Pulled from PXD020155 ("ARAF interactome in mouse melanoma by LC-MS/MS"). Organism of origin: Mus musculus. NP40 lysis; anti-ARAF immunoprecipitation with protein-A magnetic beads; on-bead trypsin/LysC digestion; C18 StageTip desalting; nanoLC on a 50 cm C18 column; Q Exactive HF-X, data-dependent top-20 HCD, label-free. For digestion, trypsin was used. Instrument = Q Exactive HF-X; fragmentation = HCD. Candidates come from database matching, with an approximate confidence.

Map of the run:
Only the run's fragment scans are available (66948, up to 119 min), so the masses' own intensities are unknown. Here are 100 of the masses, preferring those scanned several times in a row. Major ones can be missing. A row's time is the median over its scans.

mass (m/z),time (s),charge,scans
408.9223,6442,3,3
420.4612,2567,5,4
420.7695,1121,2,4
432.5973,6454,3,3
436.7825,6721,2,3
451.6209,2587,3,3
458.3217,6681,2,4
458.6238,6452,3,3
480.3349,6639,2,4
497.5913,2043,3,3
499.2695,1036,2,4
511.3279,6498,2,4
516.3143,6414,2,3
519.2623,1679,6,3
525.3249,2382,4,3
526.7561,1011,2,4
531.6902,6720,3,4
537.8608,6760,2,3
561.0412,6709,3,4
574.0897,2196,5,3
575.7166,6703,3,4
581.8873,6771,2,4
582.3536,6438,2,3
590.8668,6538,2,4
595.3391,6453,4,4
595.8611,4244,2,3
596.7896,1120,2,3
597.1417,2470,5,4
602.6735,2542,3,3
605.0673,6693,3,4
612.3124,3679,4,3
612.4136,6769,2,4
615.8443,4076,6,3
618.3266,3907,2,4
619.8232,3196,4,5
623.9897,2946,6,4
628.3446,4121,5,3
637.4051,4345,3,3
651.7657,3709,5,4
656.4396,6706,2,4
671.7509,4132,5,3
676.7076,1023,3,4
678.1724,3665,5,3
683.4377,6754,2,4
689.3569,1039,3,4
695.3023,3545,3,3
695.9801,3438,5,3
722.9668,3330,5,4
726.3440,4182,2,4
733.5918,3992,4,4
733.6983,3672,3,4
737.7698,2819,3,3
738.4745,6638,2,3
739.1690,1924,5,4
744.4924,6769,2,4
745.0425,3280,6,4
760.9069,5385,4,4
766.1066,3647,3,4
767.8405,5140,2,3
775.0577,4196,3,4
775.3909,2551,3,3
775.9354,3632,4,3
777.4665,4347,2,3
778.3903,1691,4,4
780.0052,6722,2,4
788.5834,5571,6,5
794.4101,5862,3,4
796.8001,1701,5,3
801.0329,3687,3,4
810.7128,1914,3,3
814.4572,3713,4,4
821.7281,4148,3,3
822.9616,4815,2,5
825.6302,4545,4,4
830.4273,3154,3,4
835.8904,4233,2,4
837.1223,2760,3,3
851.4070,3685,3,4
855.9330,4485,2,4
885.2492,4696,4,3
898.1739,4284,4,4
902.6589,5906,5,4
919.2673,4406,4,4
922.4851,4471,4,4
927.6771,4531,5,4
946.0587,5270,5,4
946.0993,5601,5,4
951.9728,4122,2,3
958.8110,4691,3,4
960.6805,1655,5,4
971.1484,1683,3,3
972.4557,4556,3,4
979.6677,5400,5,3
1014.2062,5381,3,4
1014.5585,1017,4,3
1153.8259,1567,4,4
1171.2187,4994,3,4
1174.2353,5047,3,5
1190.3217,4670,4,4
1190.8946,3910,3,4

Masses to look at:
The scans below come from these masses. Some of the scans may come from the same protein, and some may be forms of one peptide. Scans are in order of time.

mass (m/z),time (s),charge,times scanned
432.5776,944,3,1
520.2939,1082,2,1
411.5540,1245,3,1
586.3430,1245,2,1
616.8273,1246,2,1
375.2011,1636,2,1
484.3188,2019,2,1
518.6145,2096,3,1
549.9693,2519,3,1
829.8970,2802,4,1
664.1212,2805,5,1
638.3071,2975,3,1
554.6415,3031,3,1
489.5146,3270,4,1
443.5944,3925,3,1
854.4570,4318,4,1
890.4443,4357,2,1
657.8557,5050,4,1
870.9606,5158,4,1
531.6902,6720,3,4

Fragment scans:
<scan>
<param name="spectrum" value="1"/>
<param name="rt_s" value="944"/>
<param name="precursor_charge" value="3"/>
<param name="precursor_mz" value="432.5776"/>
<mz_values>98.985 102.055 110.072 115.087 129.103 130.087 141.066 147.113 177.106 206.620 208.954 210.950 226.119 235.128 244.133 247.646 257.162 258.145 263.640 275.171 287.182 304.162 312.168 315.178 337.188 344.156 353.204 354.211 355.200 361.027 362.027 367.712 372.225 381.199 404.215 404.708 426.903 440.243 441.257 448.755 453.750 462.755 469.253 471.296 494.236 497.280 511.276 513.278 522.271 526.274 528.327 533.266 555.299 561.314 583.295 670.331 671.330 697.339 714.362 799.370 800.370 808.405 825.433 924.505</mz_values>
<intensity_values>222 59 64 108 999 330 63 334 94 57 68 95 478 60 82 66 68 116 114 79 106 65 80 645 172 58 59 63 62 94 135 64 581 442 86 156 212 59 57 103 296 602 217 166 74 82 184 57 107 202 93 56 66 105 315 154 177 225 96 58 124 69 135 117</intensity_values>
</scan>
Putative peptide: RSAPGGGNKVPQK 0.99
From: Nucleophosmin (Npm1, Q61937)
Identified fragments:
- 147.113: y1
- 275.171: y2
- 372.225: y3
- 471.296: y4
- 315.178: b3
- 206.620: b4++
- 469.253: b5
- 235.128: b5++
- 526.274: b6
- 263.640: b6++
- 583.295: b7
- 697.339: b8
- 825.433: b9
- 924.505: b10
- 462.755: b10++
- 511.276: b11++
- 129.103: y1-H2O
- 130.087: y1-NH3
- 257.162: y2-H2O
- 258.145: y2-NH3
- 354.211: y3-H2O
- 355.200: y3-NH3
- 561.314: y12-H2O++
- 808.405: b9-NH3
- 404.215: b9-H2O++
- 404.708: b9-NH3++
- 453.750: b10-H2O++
- 287.182: a3
- 441.257: a5
- 555.299: a7
- 426.903: prec-NH3+++
- 226.119: int(PQ)

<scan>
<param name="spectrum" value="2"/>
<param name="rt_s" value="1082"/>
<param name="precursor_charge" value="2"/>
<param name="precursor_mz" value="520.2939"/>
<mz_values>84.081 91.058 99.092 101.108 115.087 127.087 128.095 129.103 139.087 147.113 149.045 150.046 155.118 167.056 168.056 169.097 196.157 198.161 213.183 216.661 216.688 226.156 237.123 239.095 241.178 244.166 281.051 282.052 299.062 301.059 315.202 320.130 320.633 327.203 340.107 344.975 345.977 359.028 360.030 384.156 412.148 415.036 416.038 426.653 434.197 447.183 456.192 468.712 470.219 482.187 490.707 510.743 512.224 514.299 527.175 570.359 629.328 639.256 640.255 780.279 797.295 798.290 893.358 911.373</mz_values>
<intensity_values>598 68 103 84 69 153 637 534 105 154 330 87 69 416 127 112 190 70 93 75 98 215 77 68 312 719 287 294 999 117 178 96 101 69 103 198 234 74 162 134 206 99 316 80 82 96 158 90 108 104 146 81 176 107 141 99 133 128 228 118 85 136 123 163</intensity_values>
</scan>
Putative peptide: (pyro)-QEKTPKTPK 0.90
From: Nucleophosmin (Npm1, Q61937)
Identified fragments:
- 147.113: y1
- 244.166: y2
- 570.359: y5
- 470.219: b4
- 129.103: y1-H2O
- 226.156: y2-H2O
- 327.203: y3-H2O
- 84.081: imm K-NH3
- 101.108: imm K

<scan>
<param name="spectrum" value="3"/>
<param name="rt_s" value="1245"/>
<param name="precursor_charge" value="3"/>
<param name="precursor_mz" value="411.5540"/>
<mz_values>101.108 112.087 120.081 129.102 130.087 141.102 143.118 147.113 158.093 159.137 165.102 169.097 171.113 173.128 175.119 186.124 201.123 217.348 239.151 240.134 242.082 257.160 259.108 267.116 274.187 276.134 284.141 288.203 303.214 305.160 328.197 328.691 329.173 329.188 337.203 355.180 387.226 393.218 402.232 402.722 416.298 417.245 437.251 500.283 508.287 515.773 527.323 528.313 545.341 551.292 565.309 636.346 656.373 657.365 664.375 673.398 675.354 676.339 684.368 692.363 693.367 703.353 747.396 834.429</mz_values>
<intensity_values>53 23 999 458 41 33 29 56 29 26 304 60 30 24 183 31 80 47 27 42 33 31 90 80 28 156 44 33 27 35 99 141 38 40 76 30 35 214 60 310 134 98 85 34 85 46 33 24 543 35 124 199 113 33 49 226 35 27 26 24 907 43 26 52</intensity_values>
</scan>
Putative peptide: VADISGDTQKAK 0.90
From: Staphylococcal nuclease domain-containing protein 1 (Snd1, Q78PY7)
Identified fragments:
- 147.113: y1
- 747.396: y7
- 834.429: y8
- 171.113: b2
- 129.102: y1-H2O
- 130.087: y1-NH3
- 201.123: y2-NH3
- 143.118: a2
- 101.108: imm K

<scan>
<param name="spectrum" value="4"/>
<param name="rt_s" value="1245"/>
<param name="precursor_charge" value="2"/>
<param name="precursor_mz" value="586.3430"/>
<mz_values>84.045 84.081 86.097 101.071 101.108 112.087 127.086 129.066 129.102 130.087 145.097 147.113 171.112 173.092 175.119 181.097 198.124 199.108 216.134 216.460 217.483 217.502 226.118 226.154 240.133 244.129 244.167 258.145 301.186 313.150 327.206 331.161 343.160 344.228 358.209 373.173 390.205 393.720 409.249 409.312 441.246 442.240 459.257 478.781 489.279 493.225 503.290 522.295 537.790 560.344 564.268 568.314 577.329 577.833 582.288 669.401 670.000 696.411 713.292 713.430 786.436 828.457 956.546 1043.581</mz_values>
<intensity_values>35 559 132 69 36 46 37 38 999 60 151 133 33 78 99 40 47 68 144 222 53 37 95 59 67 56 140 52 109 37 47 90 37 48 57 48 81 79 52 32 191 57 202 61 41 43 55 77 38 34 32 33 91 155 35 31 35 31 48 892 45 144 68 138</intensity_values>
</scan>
Putative peptide: KSKDPLLSQR 0.99
From: Nucleolar protein 12 (Nol12, Q8BG17)
Identified fragments:
- 175.119: y1
- 390.205: y3
- 503.290: y4
- 713.430: y6
- 828.457: y7
- 956.546: y8
- 478.781: y8++
- 1043.581: y9
- 522.295: y9++
- 216.134: b2
- 344.228: b3
- 459.257: b4
- 669.401: b6
- 696.411: y6-NH3
- 198.124: b2-H2O
- 199.108: b2-NH3
- 327.206: b3-NH3
- 441.246: b4-H2O
- 101.108: a1
- 577.329: prec-H2O++
- 577.833: prec-NH3++
- 244.129: int(KD)
- 313.150: int(SKD-H2O)
- 331.161: int(SKD)
- 84.045: imm Q-NH3
- 84.081: imm K-NH3
- 86.097: imm L/I
- 101.071: imm Q
- 112.087: imm R-NH3

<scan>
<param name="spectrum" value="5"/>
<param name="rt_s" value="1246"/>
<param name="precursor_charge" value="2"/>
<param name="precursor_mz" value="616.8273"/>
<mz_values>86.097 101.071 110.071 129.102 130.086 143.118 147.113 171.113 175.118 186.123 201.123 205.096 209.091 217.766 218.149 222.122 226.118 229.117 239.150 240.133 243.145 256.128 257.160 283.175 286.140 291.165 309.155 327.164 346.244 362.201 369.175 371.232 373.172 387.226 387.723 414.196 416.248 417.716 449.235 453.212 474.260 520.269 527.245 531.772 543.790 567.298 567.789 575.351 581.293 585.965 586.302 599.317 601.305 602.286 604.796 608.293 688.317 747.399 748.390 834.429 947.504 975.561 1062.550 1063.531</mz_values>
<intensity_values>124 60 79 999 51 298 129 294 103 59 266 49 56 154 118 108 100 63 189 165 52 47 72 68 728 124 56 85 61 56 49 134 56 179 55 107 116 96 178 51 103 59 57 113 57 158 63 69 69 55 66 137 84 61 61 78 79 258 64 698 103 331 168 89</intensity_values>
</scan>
The same neutral mass as scan 3, at another charge and at about the same time. Shared peaks include scan 3's b2, y1, y7 and y8.
Putative peptide: VADISGDTQKAK 0.99
From: Staphylococcal nuclease domain-containing protein 1 (Snd1, Q78PY7)
Identified fragments:
- 147.113: y1
- 218.149: y2
- 346.244: y3
- 575.351: y5
- 747.399: y7
- 834.429: y8
- 417.716: y8++
- 947.504: y9
- 474.260: y9++
- 1062.550: y10
- 531.772: y10++
- 567.298: y11++
- 171.113: b2
- 286.140: b3
- 129.102: y1-H2O
- 130.086: y1-NH3
- 201.123: y2-NH3
- 143.118: a2
- 229.117: int(DI)
- 257.160: int(QK)
- 373.172: int(DISG)
- 86.097: imm L/I
- 101.071: imm Q

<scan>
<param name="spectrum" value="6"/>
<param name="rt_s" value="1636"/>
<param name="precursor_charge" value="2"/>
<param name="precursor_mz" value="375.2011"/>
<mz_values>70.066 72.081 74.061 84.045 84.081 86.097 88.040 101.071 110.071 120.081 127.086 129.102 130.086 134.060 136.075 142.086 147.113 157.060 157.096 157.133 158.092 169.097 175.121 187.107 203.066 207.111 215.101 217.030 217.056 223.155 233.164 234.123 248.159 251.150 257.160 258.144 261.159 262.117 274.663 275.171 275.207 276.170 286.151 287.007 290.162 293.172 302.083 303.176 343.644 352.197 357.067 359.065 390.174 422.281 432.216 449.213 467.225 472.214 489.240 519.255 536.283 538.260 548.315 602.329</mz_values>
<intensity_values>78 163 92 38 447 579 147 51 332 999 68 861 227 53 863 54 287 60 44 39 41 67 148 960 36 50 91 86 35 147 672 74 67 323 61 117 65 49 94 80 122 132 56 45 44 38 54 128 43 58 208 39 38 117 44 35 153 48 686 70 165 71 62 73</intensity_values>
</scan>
Putative peptide: FIGEGAR 0.85
From: 26S proteasome regulatory subunit 8 (Psmc5, P62196)
Identified fragments:
- 175.121: y1
- 303.176: y3
- 432.216: y4
- 489.240: y5
- 602.329: y6
- 261.159: b2
- 158.092: y1-NH3
- 286.151: y3-NH3
- 472.214: y5-NH3
- 233.164: a2
- 84.045: imm E-H2O
- 86.097: imm L/I
- 120.081: imm F

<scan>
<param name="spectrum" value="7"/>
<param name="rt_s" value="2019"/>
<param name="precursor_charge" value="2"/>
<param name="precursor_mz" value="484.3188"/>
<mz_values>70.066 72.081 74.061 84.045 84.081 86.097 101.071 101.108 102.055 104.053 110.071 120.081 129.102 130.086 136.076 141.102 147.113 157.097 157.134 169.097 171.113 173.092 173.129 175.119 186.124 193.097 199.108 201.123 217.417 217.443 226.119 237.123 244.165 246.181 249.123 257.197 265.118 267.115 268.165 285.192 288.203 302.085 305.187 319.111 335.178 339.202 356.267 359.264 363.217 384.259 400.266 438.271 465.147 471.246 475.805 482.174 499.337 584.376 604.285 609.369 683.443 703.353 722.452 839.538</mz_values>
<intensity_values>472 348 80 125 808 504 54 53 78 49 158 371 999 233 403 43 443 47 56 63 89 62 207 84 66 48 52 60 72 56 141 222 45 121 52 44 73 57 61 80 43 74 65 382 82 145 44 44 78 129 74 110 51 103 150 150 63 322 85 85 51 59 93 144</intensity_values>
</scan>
Putative peptide: KGVVPQLVK 0.99
From: Importin subunit alpha-1 (Kpna2, P52293)
Identified fragments:
- 147.113: y1
- 246.181: y2
- 359.264: y3
- 244.165: y4++
- 584.376: y5
- 683.443: y6
- 839.538: y8
- 186.124: b2
- 285.192: b3
- 384.259: b4
- 609.369: b6
- 305.187: b6++
- 722.452: b7
- 129.102: y1-H2O
- 130.086: y1-NH3
- 169.097: b2-NH3
- 268.165: b3-NH3
- 101.108: a1
- 257.197: a3
- 356.267: a4
- 475.805: prec-NH3++
- 339.202: int(PQL)
- 438.271: int(VPQL)
- 70.066: imm P
- 72.081: imm V
- 84.045: imm Q-NH3
- 84.081: imm K-NH3
- 86.097: imm L/I
- 101.071: imm Q

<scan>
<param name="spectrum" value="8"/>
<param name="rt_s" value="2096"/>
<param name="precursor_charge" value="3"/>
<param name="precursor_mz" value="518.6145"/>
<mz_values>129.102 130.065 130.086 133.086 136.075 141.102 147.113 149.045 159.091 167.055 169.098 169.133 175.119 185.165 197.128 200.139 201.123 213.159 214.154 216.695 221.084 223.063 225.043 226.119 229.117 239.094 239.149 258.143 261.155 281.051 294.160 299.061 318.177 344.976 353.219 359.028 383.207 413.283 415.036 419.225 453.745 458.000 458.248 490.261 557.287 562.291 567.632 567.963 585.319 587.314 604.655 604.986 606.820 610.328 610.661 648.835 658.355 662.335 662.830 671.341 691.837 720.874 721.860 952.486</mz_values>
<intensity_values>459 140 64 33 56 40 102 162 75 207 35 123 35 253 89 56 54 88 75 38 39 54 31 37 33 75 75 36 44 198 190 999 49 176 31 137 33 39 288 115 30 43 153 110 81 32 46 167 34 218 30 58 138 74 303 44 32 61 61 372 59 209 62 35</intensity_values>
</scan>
Putative peptide: IVEVGPRDGLQNEK 0.90
From: Hydroxymethylglutaryl-CoA lyase, mitochondrial (Hmgcl, P38060) (or a close relative)
Identified fragments:
- 147.113: y1
- 557.287: y10++
- 606.820: y11++
- 671.341: y12++
- 720.874: y13++
- 213.159: b2
- 129.102: y1-H2O
- 130.086: y1-NH3
- 258.143: y2-H2O
- 662.335: y12-H2O++
- 662.830: y12-NH3++
- 185.165: a2

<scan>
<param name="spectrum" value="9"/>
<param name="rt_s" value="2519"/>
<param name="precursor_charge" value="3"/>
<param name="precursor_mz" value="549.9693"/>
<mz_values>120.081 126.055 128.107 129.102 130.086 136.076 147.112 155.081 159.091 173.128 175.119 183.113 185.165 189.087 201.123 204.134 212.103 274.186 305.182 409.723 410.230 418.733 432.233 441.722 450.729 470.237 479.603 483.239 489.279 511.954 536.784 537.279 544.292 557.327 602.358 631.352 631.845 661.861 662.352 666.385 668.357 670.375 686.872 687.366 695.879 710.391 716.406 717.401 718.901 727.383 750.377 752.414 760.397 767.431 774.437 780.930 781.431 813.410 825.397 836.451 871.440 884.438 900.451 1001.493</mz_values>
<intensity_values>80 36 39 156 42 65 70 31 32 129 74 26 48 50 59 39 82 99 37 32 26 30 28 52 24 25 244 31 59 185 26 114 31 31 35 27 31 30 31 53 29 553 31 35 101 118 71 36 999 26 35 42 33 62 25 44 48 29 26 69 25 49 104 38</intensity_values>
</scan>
Putative peptide: GGPPPERQINLSNIR 0.99
From: Staphylococcal nuclease domain-containing protein 1 (Snd1, Q78PY7)
Identified fragments:
- 175.119: y1
- 489.279: y4
- 602.358: y5
- 716.406: y6
- 557.327: y9++
- 670.375: y11++
- 718.901: y12++
- 479.603: y12+++
- 767.431: y13++
- 511.954: y13+++
- 212.103: b3
- 661.861: y11-NH3++
- 710.391: y12-NH3++
- 544.292: prec-NH3+++
- 155.081: int(GP)
Another precursor seems to contribute: VTSM(ox)TFLTGK (2+), giving y1 147.112, b2 201.123, y2 204.134, y3 305.182, y6 666.385, y8 900.451, y9 1001.493

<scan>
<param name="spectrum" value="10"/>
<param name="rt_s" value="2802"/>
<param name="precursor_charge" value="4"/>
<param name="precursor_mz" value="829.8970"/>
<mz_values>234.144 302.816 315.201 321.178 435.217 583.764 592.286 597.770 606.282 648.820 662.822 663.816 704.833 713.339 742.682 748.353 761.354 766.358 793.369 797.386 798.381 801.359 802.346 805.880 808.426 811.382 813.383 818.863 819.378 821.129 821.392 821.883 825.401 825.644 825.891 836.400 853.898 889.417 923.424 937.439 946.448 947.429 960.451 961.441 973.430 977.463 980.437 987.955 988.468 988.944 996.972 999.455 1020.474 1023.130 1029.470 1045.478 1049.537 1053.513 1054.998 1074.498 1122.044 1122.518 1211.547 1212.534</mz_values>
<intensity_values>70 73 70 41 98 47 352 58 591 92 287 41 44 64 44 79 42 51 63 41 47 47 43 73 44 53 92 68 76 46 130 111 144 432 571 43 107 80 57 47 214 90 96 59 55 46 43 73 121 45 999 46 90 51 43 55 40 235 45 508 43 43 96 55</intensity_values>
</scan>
Putative peptide: SSGRVYYFNHITNASQWERPSGGSTVGGSSK 0.90
From: Peptidyl-prolyl cis-trans isomerase NIMA-interacting 1 (Pin1, Q9QUR7)
Identified fragments:
- 234.144: y2
- 321.178: y3
- 435.217: y5
- 836.400: y10
- 923.424: y11
- 1020.474: y12
- 853.898: y17++
- 889.417: y18++
- 946.448: y19++
- 996.972: y20++
- 1053.513: y21++
- 1122.044: y22++
- 748.353: y22+++
- 813.383: b7
- 960.451: b8
- 1074.498: b9
- 1211.547: b10
- 606.282: b10++
- 662.822: b11++
- 713.339: b12++
- 805.880: b14++
- 766.358: b19+++
- 961.441: b26+++
- 999.455: b28+++
- 819.378: y10-NH3
- 937.439: y19-H2O++
- 987.955: y20-H2O++
- 988.468: y20-NH3++
- 597.770: b10-NH3++
- 704.833: b12-NH3++
- 761.354: b13-H2O++
- 797.386: b14-NH3++
- 825.401: prec-H2O++++
- 825.644: prec-NH3++++
- 825.891: prec-NH3++++ M+1

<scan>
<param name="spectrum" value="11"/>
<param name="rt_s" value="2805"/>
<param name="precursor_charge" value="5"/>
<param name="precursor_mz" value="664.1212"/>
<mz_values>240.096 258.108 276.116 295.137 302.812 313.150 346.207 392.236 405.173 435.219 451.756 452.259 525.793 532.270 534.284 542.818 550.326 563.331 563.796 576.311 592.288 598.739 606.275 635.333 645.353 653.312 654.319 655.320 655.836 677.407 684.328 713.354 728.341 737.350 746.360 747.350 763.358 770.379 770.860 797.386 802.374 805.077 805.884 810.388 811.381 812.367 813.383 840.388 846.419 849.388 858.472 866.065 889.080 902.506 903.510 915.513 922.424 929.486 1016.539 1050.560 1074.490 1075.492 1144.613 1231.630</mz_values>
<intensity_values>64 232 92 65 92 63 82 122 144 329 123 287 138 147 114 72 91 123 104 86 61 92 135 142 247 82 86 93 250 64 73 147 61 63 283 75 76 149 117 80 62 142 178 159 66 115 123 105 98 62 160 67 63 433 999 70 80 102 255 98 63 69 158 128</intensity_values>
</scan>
The same neutral mass as scan 10, in a different charge state and at about the same time. Recurring here: scan 10's b7, b9, b10++, b12++, b14++ and y5.
Putative peptide: SSGRVYYFNHITNASQWERPSGGSTVGGSSK 0.90
From: Peptidyl-prolyl cis-trans isomerase NIMA-interacting 1 (Pin1, Q9QUR7)
Identified fragments:
- 435.219: y5
- 534.284: y6
- 635.333: y7
- 653.312: y14++
- 746.360: y15++
- 810.388: y16++
- 813.383: b7
- 1074.490: b9
- 606.275: b10++
- 713.354: b12++
- 770.379: b13++
- 805.884: b14++
- 849.388: b15++
- 737.350: y15-H2O++
- 654.319: b11-NH3++
- 797.386: b14-NH3++
- 840.388: b15-H2O++
- 1075.492: b9 M+1

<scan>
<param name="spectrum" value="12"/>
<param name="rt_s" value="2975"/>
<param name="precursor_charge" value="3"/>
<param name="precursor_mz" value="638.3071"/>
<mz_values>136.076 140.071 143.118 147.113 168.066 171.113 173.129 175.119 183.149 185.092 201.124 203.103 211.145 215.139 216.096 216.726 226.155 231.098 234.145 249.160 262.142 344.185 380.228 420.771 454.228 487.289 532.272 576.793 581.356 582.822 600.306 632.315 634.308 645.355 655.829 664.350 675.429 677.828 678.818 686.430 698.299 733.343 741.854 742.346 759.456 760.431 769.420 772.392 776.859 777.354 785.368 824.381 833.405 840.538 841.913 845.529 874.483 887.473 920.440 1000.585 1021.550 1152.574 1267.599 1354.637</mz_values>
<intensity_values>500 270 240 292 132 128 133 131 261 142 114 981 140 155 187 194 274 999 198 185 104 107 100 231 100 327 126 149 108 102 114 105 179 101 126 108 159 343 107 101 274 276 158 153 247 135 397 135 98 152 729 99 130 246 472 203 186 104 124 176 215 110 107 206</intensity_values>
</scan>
Putative peptide: TELSQSDMFDQRLQSK 0.99
From: Eukaryotic peptide chain release factor subunit 1 (Etf1, Q8BWY3)
Identified fragments:
- 147.113: y1
- 234.145: y2
- 759.456: y6
- 380.228: y6++
- 874.483: y7
- 1021.550: y8
- 1152.574: y9
- 576.793: y9++
- 1267.599: y10
- 634.308: y10++
- 1354.637: y11
- 677.828: y11++
- 741.854: y12++
- 785.368: y13++
- 841.913: y14++
- 231.098: b2
- 344.185: b3
- 733.343: y12-NH3++
- 776.859: y13-NH3++
- 833.405: y14-NH3++
- 203.103: a2
- 632.315: prec-H2O+++
- 173.129: int(LS-CO)
- 201.124: int(LS)
- 216.096: int(SQ)
- 777.354: y13-NH3++ M+1

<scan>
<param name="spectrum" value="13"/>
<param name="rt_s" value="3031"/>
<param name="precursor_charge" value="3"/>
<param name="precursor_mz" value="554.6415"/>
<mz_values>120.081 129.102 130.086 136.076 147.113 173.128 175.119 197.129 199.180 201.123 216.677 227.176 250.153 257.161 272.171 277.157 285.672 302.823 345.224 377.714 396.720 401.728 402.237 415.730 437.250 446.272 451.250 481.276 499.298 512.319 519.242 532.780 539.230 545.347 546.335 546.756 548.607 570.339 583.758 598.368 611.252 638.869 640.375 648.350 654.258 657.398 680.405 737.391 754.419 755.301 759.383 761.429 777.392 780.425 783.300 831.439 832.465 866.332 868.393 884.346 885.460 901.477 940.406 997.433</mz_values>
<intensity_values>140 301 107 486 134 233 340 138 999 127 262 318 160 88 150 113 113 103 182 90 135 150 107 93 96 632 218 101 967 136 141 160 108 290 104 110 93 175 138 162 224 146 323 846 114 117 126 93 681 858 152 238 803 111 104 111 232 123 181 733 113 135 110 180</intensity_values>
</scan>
Putative peptide: KGRLDPYAYVPLNR 0.90
From: RRP12-like protein (Rrp12, Q6P5B0)
Identified fragments:
- 175.119: y1
- 499.298: y4
- 250.153: y4++
- 598.368: y5
- 761.429: y6
- 832.465: y7
- 570.339: b5
- 285.672: b5++
- 415.730: b7++
- 451.250: b8++
- 532.780: b9++
- 277.157: b5-NH3++
- 136.076: imm Y

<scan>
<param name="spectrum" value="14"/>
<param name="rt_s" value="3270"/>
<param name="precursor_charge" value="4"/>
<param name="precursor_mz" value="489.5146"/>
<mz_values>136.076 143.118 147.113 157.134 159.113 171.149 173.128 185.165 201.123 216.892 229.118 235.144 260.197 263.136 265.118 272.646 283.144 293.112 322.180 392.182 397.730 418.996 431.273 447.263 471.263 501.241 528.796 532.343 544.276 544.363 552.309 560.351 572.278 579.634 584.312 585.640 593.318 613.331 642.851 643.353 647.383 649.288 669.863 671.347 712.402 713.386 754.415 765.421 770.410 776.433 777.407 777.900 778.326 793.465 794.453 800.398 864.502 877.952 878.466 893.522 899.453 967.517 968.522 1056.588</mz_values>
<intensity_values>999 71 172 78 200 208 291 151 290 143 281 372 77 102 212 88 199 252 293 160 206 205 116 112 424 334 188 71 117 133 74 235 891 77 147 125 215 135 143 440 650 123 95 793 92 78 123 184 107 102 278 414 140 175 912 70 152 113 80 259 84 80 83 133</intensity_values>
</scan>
Putative peptide: AGRSEAVVEYVFSGSRLK 0.99
From: Staphylococcal nuclease domain-containing protein 1 (Snd1, Q78PY7)
Identified fragments:
- 147.113: y1
- 260.197: y2
- 560.351: y5
- 647.383: y6
- 794.453: y7
- 397.730: y7++
- 893.522: y8
- 447.263: y8++
- 1056.588: y9
- 528.796: y9++
- 593.318: y10++
- 642.851: y11++
- 501.241: b5
- 572.278: b6
- 671.347: b7
- 770.410: b8
- 899.453: b9
- 776.433: y7-H2O
- 584.312: y10-H2O++
- 643.353: a7
- 201.123: int(VE-CO)
- 229.118: int(VE)
- 265.118: int(EY-CO)
- 293.112: int(EY)
- 392.182: int(VEY)
- 136.076: imm Y

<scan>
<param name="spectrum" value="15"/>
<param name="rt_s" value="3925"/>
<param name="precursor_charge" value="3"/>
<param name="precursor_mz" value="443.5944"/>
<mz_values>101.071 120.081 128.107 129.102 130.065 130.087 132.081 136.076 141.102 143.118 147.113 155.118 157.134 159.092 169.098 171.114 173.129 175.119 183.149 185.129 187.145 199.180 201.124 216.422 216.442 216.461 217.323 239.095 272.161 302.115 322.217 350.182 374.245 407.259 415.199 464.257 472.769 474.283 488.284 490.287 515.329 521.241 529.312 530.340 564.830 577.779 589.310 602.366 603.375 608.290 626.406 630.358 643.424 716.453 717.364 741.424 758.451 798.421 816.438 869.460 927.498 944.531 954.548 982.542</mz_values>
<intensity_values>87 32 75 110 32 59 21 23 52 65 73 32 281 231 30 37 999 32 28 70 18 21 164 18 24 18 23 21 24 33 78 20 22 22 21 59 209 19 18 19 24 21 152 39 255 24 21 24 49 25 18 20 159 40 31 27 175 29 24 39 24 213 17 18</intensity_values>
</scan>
Putative peptide: TVALWDLRNLK 0.99
From: Histone-binding protein RBBP7 (Rbbp7, Q60973) (or a close relative)
Identified fragments:
- 147.113: y1
- 530.340: y4
- 643.424: y5
- 322.217: y5++
- 758.451: y6
- 944.531: y7
- 472.769: y7++
- 529.312: y8++
- 564.830: y9++
- 201.124: b2
- 272.161: b3
- 129.102: y1-H2O
- 130.087: y1-NH3
- 741.424: y6-NH3
- 927.498: y7-NH3
- 464.257: y7-NH3++
- 173.129: a2
- 143.118: int(VA-CO)
- 157.134: int(AL-CO)
- 171.114: int(VA)
- 185.129: int(AL)
- 302.115: int(WD)
- 415.199: int(LWD)
- 159.092: imm W

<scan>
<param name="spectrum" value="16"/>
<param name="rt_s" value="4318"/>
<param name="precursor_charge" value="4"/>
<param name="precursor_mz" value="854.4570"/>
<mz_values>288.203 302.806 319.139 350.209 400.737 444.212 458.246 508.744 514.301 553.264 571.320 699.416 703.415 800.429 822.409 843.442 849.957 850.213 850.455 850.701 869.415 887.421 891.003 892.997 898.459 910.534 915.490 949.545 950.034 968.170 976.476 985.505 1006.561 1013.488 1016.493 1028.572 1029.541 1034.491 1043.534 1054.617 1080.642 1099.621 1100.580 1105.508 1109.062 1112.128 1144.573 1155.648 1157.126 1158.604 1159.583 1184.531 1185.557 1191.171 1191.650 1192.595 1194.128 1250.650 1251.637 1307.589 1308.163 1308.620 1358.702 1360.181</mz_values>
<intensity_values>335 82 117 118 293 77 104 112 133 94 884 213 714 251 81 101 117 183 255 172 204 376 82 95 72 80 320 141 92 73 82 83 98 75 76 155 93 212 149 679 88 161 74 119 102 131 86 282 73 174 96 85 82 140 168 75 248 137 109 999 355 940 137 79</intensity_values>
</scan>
Putative peptide: NVREATESFASDPILYRPVAVALDTKGPEIR 0.99
From: Pyruvate kinase PKM (Pkm, P52480)
Identified fragments:
- 288.203: y2
- 514.301: y4
- 571.320: y5
- 699.416: y6
- 350.209: y6++
- 400.737: y7++
- 915.490: y8
- 458.246: y8++
- 1028.572: y9
- 1099.621: y10
- 892.997: y16++
- 949.545: y17++
- 1054.617: y19++
- 703.415: y19+++
- 1112.128: y20++
- 1155.648: y21++
- 1191.171: y22++
- 887.421: b8
- 444.212: b8++
- 1034.491: b9
- 1105.508: b10
- 553.264: b10++
- 1307.589: b12
- 1109.062: b20++
- 1158.604: b21++
- 1194.128: b22++
- 1250.650: b23++
- 1308.163: b24++
- 1358.702: b25++
- 898.459: y8-NH3
- 869.415: b8-H2O
- 1016.493: b9-H2O
- 508.744: b9-H2O++
- 849.957: prec-H2O++++
- 850.213: prec-NH3++++

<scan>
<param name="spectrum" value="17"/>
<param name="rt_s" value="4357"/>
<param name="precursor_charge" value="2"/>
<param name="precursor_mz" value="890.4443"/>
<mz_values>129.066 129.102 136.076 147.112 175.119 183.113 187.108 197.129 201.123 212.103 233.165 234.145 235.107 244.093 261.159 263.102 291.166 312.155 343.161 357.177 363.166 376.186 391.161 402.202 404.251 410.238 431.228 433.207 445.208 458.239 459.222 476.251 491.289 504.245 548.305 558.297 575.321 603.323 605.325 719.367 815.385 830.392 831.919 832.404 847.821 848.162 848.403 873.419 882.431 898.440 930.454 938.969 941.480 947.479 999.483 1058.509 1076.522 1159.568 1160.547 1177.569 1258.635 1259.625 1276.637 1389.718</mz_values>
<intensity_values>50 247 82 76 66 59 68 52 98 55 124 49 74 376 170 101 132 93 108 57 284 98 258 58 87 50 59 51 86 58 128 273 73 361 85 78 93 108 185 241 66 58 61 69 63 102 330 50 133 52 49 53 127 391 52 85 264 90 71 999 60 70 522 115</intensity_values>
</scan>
Putative peptide: GADFLVTEVENGGSLGSK 0.99
From: Pyruvate kinase PKM (Pkm, P52480)
Identified fragments:
- 147.112: y1
- 234.145: y2
- 291.166: y3
- 404.251: y4
- 548.305: y6
- 605.325: y7
- 719.367: y8
- 848.403: y9
- 947.479: y10
- 1076.522: y11
- 1177.569: y12
- 1276.637: y13
- 1389.718: y14
- 129.066: b2
- 244.093: b3
- 391.161: b4
- 504.245: b5
- 129.102: y1-H2O
- 830.392: y9-H2O
- 930.454: y10-NH3
- 1058.509: y11-H2O
- 1159.568: y12-H2O
- 1160.547: y12-NH3
- 1258.635: y13-H2O
- 363.166: a4
- 476.251: a5
- 183.113: int(VT-H2O)
- 201.123: int(VT)
- 233.165: int(FL-CO)
- 235.107: int(DF-CO)
- 261.159: int(FL)
- 263.102: int(DF)
- 343.161: int(VEN)
- 376.186: int(DFL)

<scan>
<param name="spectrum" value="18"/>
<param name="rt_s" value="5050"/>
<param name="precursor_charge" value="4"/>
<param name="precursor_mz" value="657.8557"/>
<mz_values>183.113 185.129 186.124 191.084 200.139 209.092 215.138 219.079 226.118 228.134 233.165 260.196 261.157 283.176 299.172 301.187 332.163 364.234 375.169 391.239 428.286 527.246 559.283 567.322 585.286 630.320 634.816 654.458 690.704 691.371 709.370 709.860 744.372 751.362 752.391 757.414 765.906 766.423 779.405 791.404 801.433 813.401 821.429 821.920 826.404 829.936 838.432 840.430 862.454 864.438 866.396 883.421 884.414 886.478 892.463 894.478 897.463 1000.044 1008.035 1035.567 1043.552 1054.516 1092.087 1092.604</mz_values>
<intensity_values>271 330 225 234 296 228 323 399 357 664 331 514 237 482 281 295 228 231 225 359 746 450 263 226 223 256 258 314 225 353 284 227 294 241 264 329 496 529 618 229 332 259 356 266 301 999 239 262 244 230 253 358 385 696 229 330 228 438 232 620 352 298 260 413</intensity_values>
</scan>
Putative peptide: AGVM(ox)ALANLLQIQRHDDYLVMLK 0.99
From: RNA transcription, translation and transport factor protein (RTRAF, Q9CQE8)
Identified fragments:
- 260.196: y2
- 391.239: y3
- 709.370: y11++
- 765.906: y12++
- 829.936: y13++
- 886.478: y14++
- 1000.044: y16++
- 1035.567: y17++
- 690.704: y17+++
- 1092.087: y18++
- 228.134: b3
- 375.169: b4
- 559.283: b6
- 630.320: b7
- 744.372: b8
- 864.438: y7-NH3
- 821.429: y13-NH3++
- 840.430: b9-NH3
- 200.139: a3
- 299.172: int(LAN)
- 332.163: int(M(ox)AL)

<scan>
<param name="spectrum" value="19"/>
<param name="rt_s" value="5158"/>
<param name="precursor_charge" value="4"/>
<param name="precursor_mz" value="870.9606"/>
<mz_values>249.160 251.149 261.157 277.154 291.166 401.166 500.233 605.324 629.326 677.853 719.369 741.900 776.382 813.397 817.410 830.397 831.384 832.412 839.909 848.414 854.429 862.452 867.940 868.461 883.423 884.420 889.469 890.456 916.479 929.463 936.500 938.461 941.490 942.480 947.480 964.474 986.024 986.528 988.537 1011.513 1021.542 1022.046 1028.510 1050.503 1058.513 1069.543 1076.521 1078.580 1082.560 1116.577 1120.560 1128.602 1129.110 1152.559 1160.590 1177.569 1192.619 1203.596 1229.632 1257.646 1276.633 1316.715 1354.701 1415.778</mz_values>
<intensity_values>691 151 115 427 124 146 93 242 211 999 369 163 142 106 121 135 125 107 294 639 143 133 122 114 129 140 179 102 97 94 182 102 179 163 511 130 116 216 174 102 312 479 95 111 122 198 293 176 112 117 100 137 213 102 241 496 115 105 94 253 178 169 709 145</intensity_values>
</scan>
Relative to scan 17, the neutral mass is about 1700.94 Da heavier. Recurring here: scan 17's y3, y7, y8, y9, y10, y11, y12 and y13.
Putative peptide: IYVDDGLISLQVKEKGADFLVTEVENGGSLGSK 0.90
From: Pyruvate kinase PKM (Pkm, P52480)
Identified fragments:
- 291.166: y3
- 605.324: y7
- 719.369: y8
- 848.414: y9
- 947.480: y10
- 1076.521: y11
- 1177.569: y12
- 1276.633: y13
- 277.154: b2
- 776.382: b7
- 889.469: b8
- 1316.715: b12
- 830.397: y9-H2O
- 831.384: y9-NH3
- 929.463: y10-H2O
- 1058.513: y11-H2O
- 817.410: y16-H2O++
- 249.160: a2
- 401.166: int(DDGL)

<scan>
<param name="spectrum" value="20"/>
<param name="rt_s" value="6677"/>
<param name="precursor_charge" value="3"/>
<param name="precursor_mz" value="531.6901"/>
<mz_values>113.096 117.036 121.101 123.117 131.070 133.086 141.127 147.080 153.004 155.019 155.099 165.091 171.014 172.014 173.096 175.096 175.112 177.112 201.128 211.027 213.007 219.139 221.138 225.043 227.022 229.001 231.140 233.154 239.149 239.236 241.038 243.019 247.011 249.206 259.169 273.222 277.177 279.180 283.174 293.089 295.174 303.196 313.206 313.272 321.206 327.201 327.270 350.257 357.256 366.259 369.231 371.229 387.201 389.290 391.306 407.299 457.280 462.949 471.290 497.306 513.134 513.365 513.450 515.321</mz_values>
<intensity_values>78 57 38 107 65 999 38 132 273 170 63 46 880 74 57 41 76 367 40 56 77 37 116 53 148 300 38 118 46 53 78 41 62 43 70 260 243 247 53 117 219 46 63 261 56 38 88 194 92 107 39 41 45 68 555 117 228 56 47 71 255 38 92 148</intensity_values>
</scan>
Putative peptide: not identified

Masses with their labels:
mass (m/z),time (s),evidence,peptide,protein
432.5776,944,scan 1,RSAPGGGNKVPQK,Npm1
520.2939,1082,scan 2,(pyro)-QEKTPKTPK,Npm1
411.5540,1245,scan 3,VADISGDTQKAK,Snd1
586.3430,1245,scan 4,KSKDPLLSQR,Nol12
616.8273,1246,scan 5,VADISGDTQKAK,Snd1
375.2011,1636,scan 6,FIGEGAR,Psmc5
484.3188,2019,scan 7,KGVVPQLVK,Kpna2
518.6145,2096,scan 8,IVEVGPRDGLQNEK,Hmgcl (or a close relative)
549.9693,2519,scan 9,GGPPPERQINLSNIR,Snd1
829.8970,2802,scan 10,SSGRVYYFNHITNASQWERPSGGSTVGGSSK,Pin1
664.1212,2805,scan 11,SSGRVYYFNHITNASQWERPSGGSTVGGSSK,Pin1
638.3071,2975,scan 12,TELSQSDMFDQRLQSK,Etf1
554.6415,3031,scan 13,KGRLDPYAYVPLNR,Rrp12
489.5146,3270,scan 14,AGRSEAVVEYVFSGSRLK,Snd1
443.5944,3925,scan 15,TVALWDLRNLK,Rbbp7 (or a close relative)
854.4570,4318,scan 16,NVREATESFASDPILYRPVAVALDTKGPEIR,Pkm
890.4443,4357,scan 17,GADFLVTEVENGGSLGSK,Pkm
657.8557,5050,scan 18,AGVM(ox)ALANLLQIQRHDDYLVMLK,RTRAF
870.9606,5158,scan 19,IYVDDGLISLQVKEKGADFLVTEVENGGSLGSK,Pkm
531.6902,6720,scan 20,"likely an ethoxylated polymer, in a series with steps of C2H4O",-

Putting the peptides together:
- Scans 1 and 2: 2 peptides of Nucleophosmin (Npm1, Q61937). These scans cover residues 142-154 and 229-237 of its 292 residues.
- Scans 3, 5, 9 and 14: 3 peptides of Staphylococcal nuclease domain-containing protein 1 (Snd1, Q78PY7). These scans cover residues 41-55, 504-515 and 524-541 of its 910 residues.
- Scans 16, 17 and 19: 3 peptides of Pyruvate kinase PKM (Pkm, P52480). These scans cover residues 90-120 and 174-206 of its 531 residues.